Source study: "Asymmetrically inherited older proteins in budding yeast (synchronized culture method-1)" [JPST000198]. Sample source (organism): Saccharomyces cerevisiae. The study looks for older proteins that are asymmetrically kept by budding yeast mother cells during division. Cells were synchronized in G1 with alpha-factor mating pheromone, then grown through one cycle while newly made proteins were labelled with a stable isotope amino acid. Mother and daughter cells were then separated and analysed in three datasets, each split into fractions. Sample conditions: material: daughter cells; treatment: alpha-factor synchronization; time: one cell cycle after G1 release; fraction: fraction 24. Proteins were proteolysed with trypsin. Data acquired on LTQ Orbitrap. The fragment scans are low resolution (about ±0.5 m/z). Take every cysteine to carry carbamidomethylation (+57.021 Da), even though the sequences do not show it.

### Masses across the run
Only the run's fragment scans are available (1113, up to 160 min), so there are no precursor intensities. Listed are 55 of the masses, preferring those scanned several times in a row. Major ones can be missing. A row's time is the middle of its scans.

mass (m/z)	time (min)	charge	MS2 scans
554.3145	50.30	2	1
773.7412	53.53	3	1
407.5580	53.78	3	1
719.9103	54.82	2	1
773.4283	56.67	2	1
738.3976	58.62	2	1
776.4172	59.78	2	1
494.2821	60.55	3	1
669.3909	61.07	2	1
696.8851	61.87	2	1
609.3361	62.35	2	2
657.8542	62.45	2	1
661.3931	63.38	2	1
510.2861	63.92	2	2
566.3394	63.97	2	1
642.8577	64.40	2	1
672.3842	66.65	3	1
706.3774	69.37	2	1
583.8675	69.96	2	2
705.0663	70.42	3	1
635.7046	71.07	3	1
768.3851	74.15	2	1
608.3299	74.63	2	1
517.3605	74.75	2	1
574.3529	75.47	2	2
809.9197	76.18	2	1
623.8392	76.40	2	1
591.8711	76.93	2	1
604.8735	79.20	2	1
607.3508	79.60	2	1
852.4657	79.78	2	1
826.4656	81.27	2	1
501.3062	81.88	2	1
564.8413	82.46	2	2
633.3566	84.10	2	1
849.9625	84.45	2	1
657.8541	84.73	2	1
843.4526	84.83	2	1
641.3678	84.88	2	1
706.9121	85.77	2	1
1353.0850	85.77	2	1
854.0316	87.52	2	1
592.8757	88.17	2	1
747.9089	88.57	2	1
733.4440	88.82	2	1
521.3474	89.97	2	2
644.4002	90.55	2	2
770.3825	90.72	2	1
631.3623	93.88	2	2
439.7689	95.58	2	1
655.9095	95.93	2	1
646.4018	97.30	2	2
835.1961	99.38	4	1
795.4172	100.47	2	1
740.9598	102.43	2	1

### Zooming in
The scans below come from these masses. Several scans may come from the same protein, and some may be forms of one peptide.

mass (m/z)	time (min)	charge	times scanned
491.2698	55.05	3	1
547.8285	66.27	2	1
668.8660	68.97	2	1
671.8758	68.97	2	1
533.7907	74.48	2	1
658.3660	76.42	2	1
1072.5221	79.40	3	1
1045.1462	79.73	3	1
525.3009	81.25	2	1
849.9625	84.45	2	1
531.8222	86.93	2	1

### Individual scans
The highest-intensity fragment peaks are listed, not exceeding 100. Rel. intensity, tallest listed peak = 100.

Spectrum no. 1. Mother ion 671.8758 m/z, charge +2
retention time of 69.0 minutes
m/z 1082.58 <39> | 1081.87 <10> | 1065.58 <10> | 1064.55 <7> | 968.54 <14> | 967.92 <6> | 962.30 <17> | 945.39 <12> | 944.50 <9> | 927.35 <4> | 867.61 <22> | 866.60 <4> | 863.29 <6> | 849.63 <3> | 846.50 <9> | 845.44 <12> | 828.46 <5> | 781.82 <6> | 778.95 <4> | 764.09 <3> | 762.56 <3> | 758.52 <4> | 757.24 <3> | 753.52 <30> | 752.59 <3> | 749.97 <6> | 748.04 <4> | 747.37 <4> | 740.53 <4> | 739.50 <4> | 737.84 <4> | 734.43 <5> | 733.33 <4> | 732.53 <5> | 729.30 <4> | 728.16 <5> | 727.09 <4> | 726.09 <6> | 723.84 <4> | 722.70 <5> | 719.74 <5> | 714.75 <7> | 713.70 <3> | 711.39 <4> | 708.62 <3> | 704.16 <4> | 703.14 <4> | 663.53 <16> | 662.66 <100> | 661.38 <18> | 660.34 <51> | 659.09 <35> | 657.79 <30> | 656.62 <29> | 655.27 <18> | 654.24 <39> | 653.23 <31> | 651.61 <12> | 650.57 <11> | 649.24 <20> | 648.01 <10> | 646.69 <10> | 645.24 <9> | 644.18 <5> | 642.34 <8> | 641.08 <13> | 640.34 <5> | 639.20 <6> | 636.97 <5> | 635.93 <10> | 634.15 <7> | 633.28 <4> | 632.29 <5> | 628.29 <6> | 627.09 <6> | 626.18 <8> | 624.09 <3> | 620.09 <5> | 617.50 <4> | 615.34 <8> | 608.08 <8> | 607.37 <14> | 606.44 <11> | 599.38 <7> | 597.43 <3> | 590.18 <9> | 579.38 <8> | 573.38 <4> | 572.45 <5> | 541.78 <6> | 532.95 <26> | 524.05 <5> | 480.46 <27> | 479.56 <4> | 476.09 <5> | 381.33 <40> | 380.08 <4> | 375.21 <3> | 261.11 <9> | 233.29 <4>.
Explained peaks: 381.33 -> y3 +SLR[+6.0201], 480.46 -> y4 +V, 579.38 -> y5 +V, 753.52 -> y7 +SS, 867.61 -> y8 +N, 968.54 -> y9 +T, 1082.58 -> y10 +N, 615.34 -> y11++ +F, 261.11 -> b2 +IF, 375.21 -> b3 +N, 590.18 -> b5 +TN, 849.63 -> y8-H2O, 1064.55 -> y10-H2O, 1065.58 -> y10-NH3, 572.45 -> b5-H2O, 660.34 -> b6-NH3, 747.37 -> b7-NH3, 845.44 -> b8-H2O, 944.50 -> b9-H2O, 945.39 -> b9-NH3, 233.29 -> a2, 662.66 -> p-H2O++, 661.38 -> b6-NH3 13C
Peptide candidates:
* IFNTNSSVVSLR[+6.0201], firm

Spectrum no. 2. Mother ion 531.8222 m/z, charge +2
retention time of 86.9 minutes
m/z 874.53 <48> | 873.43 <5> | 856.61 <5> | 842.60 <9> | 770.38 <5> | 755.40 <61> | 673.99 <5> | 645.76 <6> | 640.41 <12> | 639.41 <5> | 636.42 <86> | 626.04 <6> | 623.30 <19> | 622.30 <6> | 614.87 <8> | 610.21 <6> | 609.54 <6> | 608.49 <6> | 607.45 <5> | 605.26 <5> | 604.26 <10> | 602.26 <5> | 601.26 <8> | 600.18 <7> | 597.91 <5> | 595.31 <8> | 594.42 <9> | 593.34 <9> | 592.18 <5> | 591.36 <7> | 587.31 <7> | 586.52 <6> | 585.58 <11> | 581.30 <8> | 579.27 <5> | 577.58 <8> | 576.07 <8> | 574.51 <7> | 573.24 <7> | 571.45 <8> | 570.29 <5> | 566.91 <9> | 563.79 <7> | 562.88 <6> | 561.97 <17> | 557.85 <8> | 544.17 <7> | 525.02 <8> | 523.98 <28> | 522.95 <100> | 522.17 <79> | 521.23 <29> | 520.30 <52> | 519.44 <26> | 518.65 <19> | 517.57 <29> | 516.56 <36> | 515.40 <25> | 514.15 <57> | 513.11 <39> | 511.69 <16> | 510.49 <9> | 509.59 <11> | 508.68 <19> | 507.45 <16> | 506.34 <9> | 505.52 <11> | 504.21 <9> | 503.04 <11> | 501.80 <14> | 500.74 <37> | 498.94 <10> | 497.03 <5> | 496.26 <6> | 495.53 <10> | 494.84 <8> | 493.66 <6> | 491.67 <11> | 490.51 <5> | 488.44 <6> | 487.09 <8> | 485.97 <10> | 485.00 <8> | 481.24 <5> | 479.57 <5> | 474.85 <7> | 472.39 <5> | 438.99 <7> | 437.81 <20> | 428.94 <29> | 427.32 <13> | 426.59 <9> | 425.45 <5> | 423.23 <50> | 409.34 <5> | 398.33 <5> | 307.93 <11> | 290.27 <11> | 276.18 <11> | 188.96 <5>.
Explained peaks: none made
Peptide candidates: unidentified

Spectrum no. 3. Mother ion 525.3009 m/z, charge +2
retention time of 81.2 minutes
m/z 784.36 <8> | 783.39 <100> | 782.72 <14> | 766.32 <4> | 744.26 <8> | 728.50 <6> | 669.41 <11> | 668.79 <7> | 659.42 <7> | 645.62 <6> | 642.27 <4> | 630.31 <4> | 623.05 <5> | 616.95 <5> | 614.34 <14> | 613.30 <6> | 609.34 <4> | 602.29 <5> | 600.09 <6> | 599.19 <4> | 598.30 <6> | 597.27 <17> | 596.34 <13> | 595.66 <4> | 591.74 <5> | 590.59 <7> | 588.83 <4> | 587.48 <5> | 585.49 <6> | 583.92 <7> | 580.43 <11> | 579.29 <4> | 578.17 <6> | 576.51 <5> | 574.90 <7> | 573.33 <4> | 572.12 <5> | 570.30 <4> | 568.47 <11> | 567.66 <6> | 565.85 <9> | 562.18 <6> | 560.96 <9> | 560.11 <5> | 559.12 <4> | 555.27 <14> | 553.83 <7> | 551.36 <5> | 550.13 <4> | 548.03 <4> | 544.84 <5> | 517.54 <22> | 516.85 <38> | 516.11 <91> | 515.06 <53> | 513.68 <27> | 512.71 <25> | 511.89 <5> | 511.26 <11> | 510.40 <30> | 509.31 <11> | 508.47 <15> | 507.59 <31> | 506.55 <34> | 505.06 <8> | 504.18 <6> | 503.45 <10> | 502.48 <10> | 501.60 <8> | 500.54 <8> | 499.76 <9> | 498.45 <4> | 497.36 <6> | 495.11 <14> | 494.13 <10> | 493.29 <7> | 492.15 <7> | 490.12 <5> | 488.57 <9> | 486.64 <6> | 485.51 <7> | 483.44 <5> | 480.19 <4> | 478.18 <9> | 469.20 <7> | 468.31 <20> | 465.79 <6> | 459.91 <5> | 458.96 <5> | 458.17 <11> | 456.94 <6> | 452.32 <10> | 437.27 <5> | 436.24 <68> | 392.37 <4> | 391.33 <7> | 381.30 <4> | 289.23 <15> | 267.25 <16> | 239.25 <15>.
Explained peaks: none made
Peptide candidates: no reliable match

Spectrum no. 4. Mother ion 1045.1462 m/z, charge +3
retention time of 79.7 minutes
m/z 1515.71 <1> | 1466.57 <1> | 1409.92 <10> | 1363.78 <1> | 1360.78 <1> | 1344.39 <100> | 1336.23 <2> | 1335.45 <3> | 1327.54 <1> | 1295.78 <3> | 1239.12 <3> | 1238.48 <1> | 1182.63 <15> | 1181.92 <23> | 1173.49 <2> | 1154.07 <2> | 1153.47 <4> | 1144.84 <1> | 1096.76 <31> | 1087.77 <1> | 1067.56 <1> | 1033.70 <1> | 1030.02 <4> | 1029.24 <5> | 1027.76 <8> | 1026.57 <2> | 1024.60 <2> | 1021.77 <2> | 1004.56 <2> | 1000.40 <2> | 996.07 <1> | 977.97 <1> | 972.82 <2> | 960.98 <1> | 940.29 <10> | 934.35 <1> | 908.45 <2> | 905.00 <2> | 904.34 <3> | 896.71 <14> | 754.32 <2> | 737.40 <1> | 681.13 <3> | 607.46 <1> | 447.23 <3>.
Explained peaks: 1000.40 -> y9, 681.13 -> y12++ +FGR, 904.34 -> y16++, 1096.76 -> y20++, 1153.47 -> y21++ +N, 1181.92 -> y22++ +G, 1295.78 -> y24++ +NI, 1344.39 -> y25++ +P, 896.71 -> y25+++, 1409.92 -> y26++ +M, 940.29 -> y26+++, 447.23 -> b4, 754.32 -> b7-NH3
Peptide candidates:
* NSNMPNIGNPSSINMSDFGRPPNNSSQTR, firm

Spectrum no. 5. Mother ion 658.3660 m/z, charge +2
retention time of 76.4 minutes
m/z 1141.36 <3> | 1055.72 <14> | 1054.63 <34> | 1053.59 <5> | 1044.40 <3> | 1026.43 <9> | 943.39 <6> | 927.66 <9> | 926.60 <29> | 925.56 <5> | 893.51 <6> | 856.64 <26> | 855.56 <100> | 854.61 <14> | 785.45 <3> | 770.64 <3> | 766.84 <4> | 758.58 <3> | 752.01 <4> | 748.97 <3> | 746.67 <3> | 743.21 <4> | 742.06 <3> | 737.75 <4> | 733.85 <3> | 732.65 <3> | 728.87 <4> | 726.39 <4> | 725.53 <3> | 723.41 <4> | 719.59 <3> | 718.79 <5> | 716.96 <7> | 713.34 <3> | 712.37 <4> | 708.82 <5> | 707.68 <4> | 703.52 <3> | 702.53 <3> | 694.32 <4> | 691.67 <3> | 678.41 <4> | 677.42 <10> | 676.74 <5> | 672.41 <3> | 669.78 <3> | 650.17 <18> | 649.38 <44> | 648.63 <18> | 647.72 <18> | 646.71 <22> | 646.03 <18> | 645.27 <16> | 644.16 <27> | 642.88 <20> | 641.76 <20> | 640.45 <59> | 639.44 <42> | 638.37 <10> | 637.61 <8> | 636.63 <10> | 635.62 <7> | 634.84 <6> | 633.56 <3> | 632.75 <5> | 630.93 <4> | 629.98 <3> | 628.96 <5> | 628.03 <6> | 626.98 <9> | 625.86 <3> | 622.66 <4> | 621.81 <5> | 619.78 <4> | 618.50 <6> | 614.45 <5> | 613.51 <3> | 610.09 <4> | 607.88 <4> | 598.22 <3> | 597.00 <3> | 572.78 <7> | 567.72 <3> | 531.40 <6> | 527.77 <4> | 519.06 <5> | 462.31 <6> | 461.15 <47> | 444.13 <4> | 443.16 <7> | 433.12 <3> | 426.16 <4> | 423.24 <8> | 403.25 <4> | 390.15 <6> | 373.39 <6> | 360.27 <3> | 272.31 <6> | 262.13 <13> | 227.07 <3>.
Explained peaks: 262.13 -> y2 +DK, 390.15 -> y3 +K, 461.15 -> y4 +A, 227.07 -> b2 +II, 855.56 -> b8, 926.60 -> b9 +A, 1054.63 -> b10 +K, 649.38 -> p-H2O++, 462.31 -> y4 13C, 856.64 -> b8 13C, 927.66 -> b9 13C, 1055.72 -> b10 13C
Peptide candidates:
* IIAENTNVAKDK, speculative

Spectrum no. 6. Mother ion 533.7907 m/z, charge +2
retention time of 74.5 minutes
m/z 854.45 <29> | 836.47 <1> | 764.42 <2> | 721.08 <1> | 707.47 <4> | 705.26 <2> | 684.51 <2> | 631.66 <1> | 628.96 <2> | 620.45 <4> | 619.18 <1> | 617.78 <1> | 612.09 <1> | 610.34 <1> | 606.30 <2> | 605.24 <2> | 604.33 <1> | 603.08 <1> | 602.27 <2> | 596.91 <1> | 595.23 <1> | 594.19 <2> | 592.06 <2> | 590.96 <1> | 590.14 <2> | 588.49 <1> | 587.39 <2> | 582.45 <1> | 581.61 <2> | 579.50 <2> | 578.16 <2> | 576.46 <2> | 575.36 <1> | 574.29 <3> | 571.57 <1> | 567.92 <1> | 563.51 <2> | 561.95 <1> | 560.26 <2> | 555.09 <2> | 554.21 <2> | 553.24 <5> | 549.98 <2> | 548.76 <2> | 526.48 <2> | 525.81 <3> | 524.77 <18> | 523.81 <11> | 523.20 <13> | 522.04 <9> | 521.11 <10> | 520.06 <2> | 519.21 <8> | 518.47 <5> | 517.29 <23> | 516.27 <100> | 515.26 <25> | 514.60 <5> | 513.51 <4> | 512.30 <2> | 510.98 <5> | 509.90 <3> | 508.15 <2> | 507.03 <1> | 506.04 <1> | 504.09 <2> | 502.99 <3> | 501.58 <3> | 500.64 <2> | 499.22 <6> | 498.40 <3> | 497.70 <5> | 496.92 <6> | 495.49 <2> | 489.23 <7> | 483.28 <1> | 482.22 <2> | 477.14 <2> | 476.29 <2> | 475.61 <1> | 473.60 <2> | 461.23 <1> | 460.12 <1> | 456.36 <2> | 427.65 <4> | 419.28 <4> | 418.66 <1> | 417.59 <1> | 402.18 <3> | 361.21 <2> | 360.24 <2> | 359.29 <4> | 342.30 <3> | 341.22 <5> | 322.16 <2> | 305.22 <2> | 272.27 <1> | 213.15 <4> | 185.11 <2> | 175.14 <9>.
Explained peaks: 175.14 -> y1 +R, 402.18 -> y3 +NI, 489.23 -> y4 +S, 620.45 -> y5 +M, 707.47 -> y6 +S, 854.45 -> y7 +F, 213.15 -> b2 +IV, 185.11 -> a2, 524.77 -> p-H2O++
Peptide candidates:
* IVFSMSNIR, firm

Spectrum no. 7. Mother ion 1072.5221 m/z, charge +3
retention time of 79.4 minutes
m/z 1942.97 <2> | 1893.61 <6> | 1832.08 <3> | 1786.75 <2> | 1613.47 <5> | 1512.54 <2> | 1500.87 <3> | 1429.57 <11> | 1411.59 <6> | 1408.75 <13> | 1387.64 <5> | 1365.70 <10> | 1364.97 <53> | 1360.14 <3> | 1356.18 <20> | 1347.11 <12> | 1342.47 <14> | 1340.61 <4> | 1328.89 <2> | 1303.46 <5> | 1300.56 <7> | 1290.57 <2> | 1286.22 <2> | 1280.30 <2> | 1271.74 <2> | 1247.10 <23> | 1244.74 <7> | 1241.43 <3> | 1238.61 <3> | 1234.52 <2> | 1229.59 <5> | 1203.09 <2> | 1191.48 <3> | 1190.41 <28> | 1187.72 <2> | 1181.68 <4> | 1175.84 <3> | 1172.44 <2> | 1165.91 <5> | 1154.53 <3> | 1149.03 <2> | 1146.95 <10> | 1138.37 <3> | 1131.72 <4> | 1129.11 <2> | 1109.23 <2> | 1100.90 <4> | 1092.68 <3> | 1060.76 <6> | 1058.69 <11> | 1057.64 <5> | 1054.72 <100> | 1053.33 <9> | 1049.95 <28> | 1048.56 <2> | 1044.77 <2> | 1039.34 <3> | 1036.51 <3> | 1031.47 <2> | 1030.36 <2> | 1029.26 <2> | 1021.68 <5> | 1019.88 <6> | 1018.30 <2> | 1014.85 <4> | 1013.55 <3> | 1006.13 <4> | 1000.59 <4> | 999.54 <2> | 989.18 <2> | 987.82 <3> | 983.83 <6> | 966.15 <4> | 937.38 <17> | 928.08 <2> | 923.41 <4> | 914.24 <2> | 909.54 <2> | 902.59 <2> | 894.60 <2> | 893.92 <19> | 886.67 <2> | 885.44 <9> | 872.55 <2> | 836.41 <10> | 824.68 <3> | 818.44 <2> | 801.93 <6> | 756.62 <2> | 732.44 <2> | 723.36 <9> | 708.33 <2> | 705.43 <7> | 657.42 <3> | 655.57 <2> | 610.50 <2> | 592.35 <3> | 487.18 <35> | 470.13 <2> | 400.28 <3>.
Explained peaks: 487.18 -> y4, 657.42 -> y6 +GI, 885.44 -> y8 +PM, 999.54 -> y9 +N, 801.93 -> y16++, 1786.75 -> y18 +PS, 893.92 -> y18++, 937.38 -> y19++ +S, 987.82 -> y20++ +T, 1031.47 -> y21++ +S, 1146.95 -> y24++ +GSS, 1190.41 -> y25++ +S, 1247.10 -> y26++ +I, 1303.46 -> y27++ +I, 1360.14 -> y28++ +I, 1408.75 -> y29++ +P, 1500.87 -> y31++ +PS, 723.36 -> b8, 836.41 -> b9 +I, 923.41 -> b10 +S, 1154.53 -> b13 +GSS, 1241.43 -> b14 +S, 1342.47 -> b15 +T, 1429.57 -> b16 +S, 928.08 -> b21++, 1058.69 -> b24++ +SSS, 1165.91 -> b26++ +TN, 1364.97 -> b30++, 818.44 -> b9-H2O, 1411.59 -> b16-H2O, 1356.18 -> b30-H2O++, 1049.95 -> b24-H2O++ or b24-NH3++
Peptide candidates:
* GASPSPIIISGSSSTSPSGPSSSSTNPMGIPTNR, firm

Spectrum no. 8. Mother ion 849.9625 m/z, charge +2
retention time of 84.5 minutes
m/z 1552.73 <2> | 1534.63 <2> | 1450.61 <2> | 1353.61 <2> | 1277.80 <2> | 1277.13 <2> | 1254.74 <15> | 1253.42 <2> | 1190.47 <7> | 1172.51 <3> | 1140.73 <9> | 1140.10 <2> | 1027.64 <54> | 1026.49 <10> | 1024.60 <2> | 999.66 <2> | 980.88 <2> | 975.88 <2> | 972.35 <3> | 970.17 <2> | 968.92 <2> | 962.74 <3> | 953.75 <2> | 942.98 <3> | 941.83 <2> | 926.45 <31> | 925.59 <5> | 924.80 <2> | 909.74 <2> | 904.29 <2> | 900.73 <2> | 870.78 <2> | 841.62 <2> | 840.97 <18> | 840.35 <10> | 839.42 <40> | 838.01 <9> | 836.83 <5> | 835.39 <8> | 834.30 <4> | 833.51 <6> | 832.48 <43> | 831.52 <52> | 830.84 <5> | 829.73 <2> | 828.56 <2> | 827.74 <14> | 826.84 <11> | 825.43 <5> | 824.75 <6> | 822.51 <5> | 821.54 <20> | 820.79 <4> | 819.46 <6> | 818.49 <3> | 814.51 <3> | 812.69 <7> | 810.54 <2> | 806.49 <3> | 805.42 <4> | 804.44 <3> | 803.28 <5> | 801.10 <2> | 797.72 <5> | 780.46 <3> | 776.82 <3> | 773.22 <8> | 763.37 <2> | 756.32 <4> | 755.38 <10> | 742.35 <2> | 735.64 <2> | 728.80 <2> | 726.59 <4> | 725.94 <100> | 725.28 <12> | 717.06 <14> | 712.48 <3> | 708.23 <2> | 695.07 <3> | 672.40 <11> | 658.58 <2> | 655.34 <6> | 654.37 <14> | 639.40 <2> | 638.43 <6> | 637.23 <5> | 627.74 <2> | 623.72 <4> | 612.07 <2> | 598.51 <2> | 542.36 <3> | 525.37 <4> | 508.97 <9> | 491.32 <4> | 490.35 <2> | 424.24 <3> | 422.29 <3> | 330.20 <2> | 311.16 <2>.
Explained peaks: 742.35 -> y6, 839.42 -> y7 +P, 926.45 -> y8 +S, 1027.64 -> y9 +T, 1140.73 -> y10 +I, 1254.74 -> y11 +N, 725.94 -> y13++ +PV, 672.40 -> b6, 725.28 -> y6-NH3, 821.54 -> y7-H2O, 717.06 -> y13-H2O++, 542.36 -> b5-NH3, 654.37 -> b6-H2O, 755.38 -> b7-H2O, 840.97 -> p-H2O++, 840.35 -> y7 13C
Peptide candidates:
* FTPVNITSPNLSFQK[+6.0201], firm

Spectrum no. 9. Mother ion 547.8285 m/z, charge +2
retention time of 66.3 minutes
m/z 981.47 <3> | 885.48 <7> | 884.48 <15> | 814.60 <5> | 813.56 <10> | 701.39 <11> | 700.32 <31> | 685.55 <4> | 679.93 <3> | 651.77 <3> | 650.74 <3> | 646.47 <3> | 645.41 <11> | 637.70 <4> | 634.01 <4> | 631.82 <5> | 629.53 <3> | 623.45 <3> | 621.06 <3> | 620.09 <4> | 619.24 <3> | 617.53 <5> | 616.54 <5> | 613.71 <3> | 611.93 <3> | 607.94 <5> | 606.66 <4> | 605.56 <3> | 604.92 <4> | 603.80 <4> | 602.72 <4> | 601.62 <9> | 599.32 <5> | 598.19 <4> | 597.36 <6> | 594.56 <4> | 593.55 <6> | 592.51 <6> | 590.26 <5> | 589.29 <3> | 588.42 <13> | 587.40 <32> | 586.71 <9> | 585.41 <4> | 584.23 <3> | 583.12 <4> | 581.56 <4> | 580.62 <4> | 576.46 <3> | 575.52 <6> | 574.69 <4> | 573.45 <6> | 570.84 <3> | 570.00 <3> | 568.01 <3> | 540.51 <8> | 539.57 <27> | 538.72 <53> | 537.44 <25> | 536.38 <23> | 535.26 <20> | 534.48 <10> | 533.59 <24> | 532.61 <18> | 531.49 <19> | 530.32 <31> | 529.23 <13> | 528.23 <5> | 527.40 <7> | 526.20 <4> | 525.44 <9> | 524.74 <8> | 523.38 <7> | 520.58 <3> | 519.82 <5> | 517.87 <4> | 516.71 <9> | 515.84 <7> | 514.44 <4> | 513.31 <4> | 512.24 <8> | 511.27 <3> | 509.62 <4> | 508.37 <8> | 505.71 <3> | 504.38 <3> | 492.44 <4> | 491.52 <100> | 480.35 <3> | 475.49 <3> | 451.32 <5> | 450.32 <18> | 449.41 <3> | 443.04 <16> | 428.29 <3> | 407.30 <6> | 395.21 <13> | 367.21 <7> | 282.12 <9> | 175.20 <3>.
Explained peaks: 175.20 -> y1 +R, 450.32 -> y4 +GFA, 587.40 -> y5 +H, 700.32 -> y6 +I, 813.56 -> y7 +I, 884.48 -> y8 +A, 443.04 -> y8++, 981.47 -> y9 +P, 491.52 -> y9++, 282.12 -> b3 +IPA, 395.21 -> b4 +I, 508.37 -> b5 +I, 645.41 -> b6 +H, 538.72 -> p-H2O++, 451.32 -> y4 13C, 588.42 -> y5 13C, 646.47 -> b6 13C, 701.39 -> y6 13C, 814.60 -> y7 13C, 885.48 -> y8 13C
Peptide candidates:
* IPAIIHGFAR, firm

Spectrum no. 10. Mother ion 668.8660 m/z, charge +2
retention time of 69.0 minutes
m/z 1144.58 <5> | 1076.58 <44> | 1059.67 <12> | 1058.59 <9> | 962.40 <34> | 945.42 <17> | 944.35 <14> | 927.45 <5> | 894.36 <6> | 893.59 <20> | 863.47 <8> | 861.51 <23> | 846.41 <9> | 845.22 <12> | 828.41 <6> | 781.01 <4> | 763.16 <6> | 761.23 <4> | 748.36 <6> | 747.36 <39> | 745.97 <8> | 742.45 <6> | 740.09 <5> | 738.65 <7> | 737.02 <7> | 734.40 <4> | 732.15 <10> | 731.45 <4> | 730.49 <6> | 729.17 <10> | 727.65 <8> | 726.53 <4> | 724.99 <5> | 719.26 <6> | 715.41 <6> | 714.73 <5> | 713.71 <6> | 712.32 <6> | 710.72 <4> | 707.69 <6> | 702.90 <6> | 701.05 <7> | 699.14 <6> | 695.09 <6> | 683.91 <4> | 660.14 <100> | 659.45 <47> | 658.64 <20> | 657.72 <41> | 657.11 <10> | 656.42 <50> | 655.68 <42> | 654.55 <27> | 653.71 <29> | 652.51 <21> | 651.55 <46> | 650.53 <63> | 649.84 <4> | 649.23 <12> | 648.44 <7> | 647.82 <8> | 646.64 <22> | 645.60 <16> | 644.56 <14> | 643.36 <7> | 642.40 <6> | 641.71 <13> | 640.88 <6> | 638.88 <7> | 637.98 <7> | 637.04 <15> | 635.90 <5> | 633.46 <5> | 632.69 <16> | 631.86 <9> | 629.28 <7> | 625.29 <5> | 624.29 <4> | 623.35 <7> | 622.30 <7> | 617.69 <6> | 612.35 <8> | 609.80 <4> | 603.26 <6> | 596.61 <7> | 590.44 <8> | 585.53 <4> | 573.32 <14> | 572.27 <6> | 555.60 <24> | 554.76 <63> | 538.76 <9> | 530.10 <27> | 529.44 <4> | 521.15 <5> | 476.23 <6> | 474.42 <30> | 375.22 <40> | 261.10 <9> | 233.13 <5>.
Compared with scan 1, this peptide measures about 6.02 Da lighter. Recurring here: scan 1's b2 and b5. Moved by the same mass, divided by the ion's charge: scan 1's y4 to 474.42, y7 to 747.36, y8 to 861.51, y10 to 1076.58, y11++ to 612.35.
Explained peaks: 474.42 -> y4, 747.36 -> y7 +SSV, 861.51 -> y8 +N, 1076.58 -> y10 +NT, 538.76 -> y10++, 612.35 -> y11++ +F, 261.10 -> b2 +IF, 476.23 -> b4 +NT, 590.44 -> b5 +N, 863.47 -> b8 +SSV, 642.40 -> y6-H2O, 643.36 -> y6-NH3, 730.49 -> y7-NH3, 1058.59 -> y10-H2O, 572.27 -> b5-H2O, 1144.58 -> b11-H2O, 233.13 -> a2, 375.22 -> y3 or b3, 573.32 -> y5 or b5-NH3, 944.35 -> b9-H2O or y9-H2O, 945.42 -> b9-NH3 or y9-NH3, 962.40 -> y9 or b9, 748.36 -> y7 13C
Peptide candidates:
* IFNTNSSVVSLR, firm

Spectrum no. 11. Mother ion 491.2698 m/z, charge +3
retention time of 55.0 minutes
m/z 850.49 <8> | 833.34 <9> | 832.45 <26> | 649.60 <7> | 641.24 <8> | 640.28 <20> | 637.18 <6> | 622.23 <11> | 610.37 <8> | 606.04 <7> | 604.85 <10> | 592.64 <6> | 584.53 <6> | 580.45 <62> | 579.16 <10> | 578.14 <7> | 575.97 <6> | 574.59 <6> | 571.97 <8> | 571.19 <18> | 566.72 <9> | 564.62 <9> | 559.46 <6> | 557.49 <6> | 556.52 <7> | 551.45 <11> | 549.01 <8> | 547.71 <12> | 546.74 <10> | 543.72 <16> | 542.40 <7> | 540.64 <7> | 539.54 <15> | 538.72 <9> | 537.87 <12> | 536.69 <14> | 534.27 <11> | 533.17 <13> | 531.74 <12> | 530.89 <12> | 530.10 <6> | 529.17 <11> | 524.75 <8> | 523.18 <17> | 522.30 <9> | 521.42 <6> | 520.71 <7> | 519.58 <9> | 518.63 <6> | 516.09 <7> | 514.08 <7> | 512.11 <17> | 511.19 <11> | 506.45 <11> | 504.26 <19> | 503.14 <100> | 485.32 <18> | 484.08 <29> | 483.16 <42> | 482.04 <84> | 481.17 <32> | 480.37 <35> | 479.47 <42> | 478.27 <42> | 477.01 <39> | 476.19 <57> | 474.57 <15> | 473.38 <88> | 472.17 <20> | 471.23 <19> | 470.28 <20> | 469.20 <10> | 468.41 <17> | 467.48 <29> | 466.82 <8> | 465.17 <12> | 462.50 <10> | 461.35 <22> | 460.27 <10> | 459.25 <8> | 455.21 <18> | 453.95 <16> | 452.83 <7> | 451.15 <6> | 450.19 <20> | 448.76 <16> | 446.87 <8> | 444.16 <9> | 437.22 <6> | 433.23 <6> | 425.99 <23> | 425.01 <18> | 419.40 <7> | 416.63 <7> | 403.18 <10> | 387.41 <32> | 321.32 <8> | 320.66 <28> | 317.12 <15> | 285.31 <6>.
Explained peaks: 317.12 -> y3 +AAR, 503.14 -> y4 +W, 640.28 -> y5 +H, 850.49 -> y7 +PL, 425.99 -> y7++, 476.19 -> y8++ +T, 580.45 -> y10++ +HA, 387.41 -> y10+++, 450.19 -> b5, 521.42 -> b6 +A, 832.45 -> b9 +TPL, 622.23 -> b7 or y5-H2O, 451.15 -> b5 13C, 504.26 -> y4 13C, 641.24 -> y5 13C, 833.34 -> b9 13C
Peptide candidates:
* AGALHATPLHWAAR, firm

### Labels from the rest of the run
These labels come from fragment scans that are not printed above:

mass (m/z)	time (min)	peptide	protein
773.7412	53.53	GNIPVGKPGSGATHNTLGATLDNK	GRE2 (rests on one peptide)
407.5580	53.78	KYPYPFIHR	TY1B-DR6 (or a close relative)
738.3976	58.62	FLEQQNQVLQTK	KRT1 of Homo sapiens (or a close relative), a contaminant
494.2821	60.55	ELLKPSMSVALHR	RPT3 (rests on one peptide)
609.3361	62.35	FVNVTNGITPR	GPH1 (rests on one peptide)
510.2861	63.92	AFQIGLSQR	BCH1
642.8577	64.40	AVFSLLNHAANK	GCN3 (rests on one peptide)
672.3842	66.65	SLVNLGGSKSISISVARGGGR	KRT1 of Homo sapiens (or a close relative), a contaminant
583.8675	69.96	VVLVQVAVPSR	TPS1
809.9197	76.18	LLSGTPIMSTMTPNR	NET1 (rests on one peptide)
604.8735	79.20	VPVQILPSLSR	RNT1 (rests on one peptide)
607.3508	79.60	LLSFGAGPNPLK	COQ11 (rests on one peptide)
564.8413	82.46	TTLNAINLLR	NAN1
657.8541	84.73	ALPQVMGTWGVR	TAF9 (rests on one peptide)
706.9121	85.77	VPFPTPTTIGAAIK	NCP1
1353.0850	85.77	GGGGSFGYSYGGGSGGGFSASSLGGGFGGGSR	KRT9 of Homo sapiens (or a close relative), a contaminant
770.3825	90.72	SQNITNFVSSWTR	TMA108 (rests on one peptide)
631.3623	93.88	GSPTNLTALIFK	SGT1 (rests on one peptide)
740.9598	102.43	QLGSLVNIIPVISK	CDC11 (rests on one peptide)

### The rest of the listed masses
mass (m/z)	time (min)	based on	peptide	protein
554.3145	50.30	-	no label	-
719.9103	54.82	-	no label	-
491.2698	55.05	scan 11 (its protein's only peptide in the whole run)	AGALHATPLHWAAR	AKR1 (rests on one peptide)
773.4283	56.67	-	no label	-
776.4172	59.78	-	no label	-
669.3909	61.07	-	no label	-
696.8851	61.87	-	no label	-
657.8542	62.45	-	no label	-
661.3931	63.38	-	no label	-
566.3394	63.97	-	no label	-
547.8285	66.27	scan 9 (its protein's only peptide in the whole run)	IPAIIHGFAR	GCG1 (rests on one peptide)
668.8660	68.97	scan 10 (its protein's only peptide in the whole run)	IFNTNSSVVSLR	NUP133 (rests on one peptide)
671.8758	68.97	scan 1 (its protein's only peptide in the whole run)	IFNTNSSVVSLR[+6.0201]	NUP133 (rests on one peptide)
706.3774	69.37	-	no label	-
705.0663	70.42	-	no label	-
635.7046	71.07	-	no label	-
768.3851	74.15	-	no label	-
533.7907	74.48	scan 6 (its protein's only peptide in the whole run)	IVFSMSNIR	CMS1 (rests on one peptide)
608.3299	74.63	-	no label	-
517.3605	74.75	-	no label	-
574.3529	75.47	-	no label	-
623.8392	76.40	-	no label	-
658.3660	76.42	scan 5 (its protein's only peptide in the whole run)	IIAENTNVAKDK (only a guess)	PAA1, if the peptide is right (rests on one peptide)
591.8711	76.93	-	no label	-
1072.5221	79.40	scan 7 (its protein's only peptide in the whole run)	GASPSPIIISGSSSTSPSGPSSSSTNPMGIPTNR	HPC2 (rests on one peptide)
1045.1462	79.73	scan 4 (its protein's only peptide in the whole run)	NSNMPNIGNPSSINMSDFGRPPNNSSQTR	SVL3 (rests on one peptide)
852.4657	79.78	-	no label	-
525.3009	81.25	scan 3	no label	-
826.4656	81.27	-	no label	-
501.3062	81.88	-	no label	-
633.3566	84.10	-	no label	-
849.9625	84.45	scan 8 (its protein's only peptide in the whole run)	FTPVNITSPNLSFQK[+6.0201]	VIP1 (rests on one peptide)
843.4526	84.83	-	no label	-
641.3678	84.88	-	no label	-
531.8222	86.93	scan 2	no label	-
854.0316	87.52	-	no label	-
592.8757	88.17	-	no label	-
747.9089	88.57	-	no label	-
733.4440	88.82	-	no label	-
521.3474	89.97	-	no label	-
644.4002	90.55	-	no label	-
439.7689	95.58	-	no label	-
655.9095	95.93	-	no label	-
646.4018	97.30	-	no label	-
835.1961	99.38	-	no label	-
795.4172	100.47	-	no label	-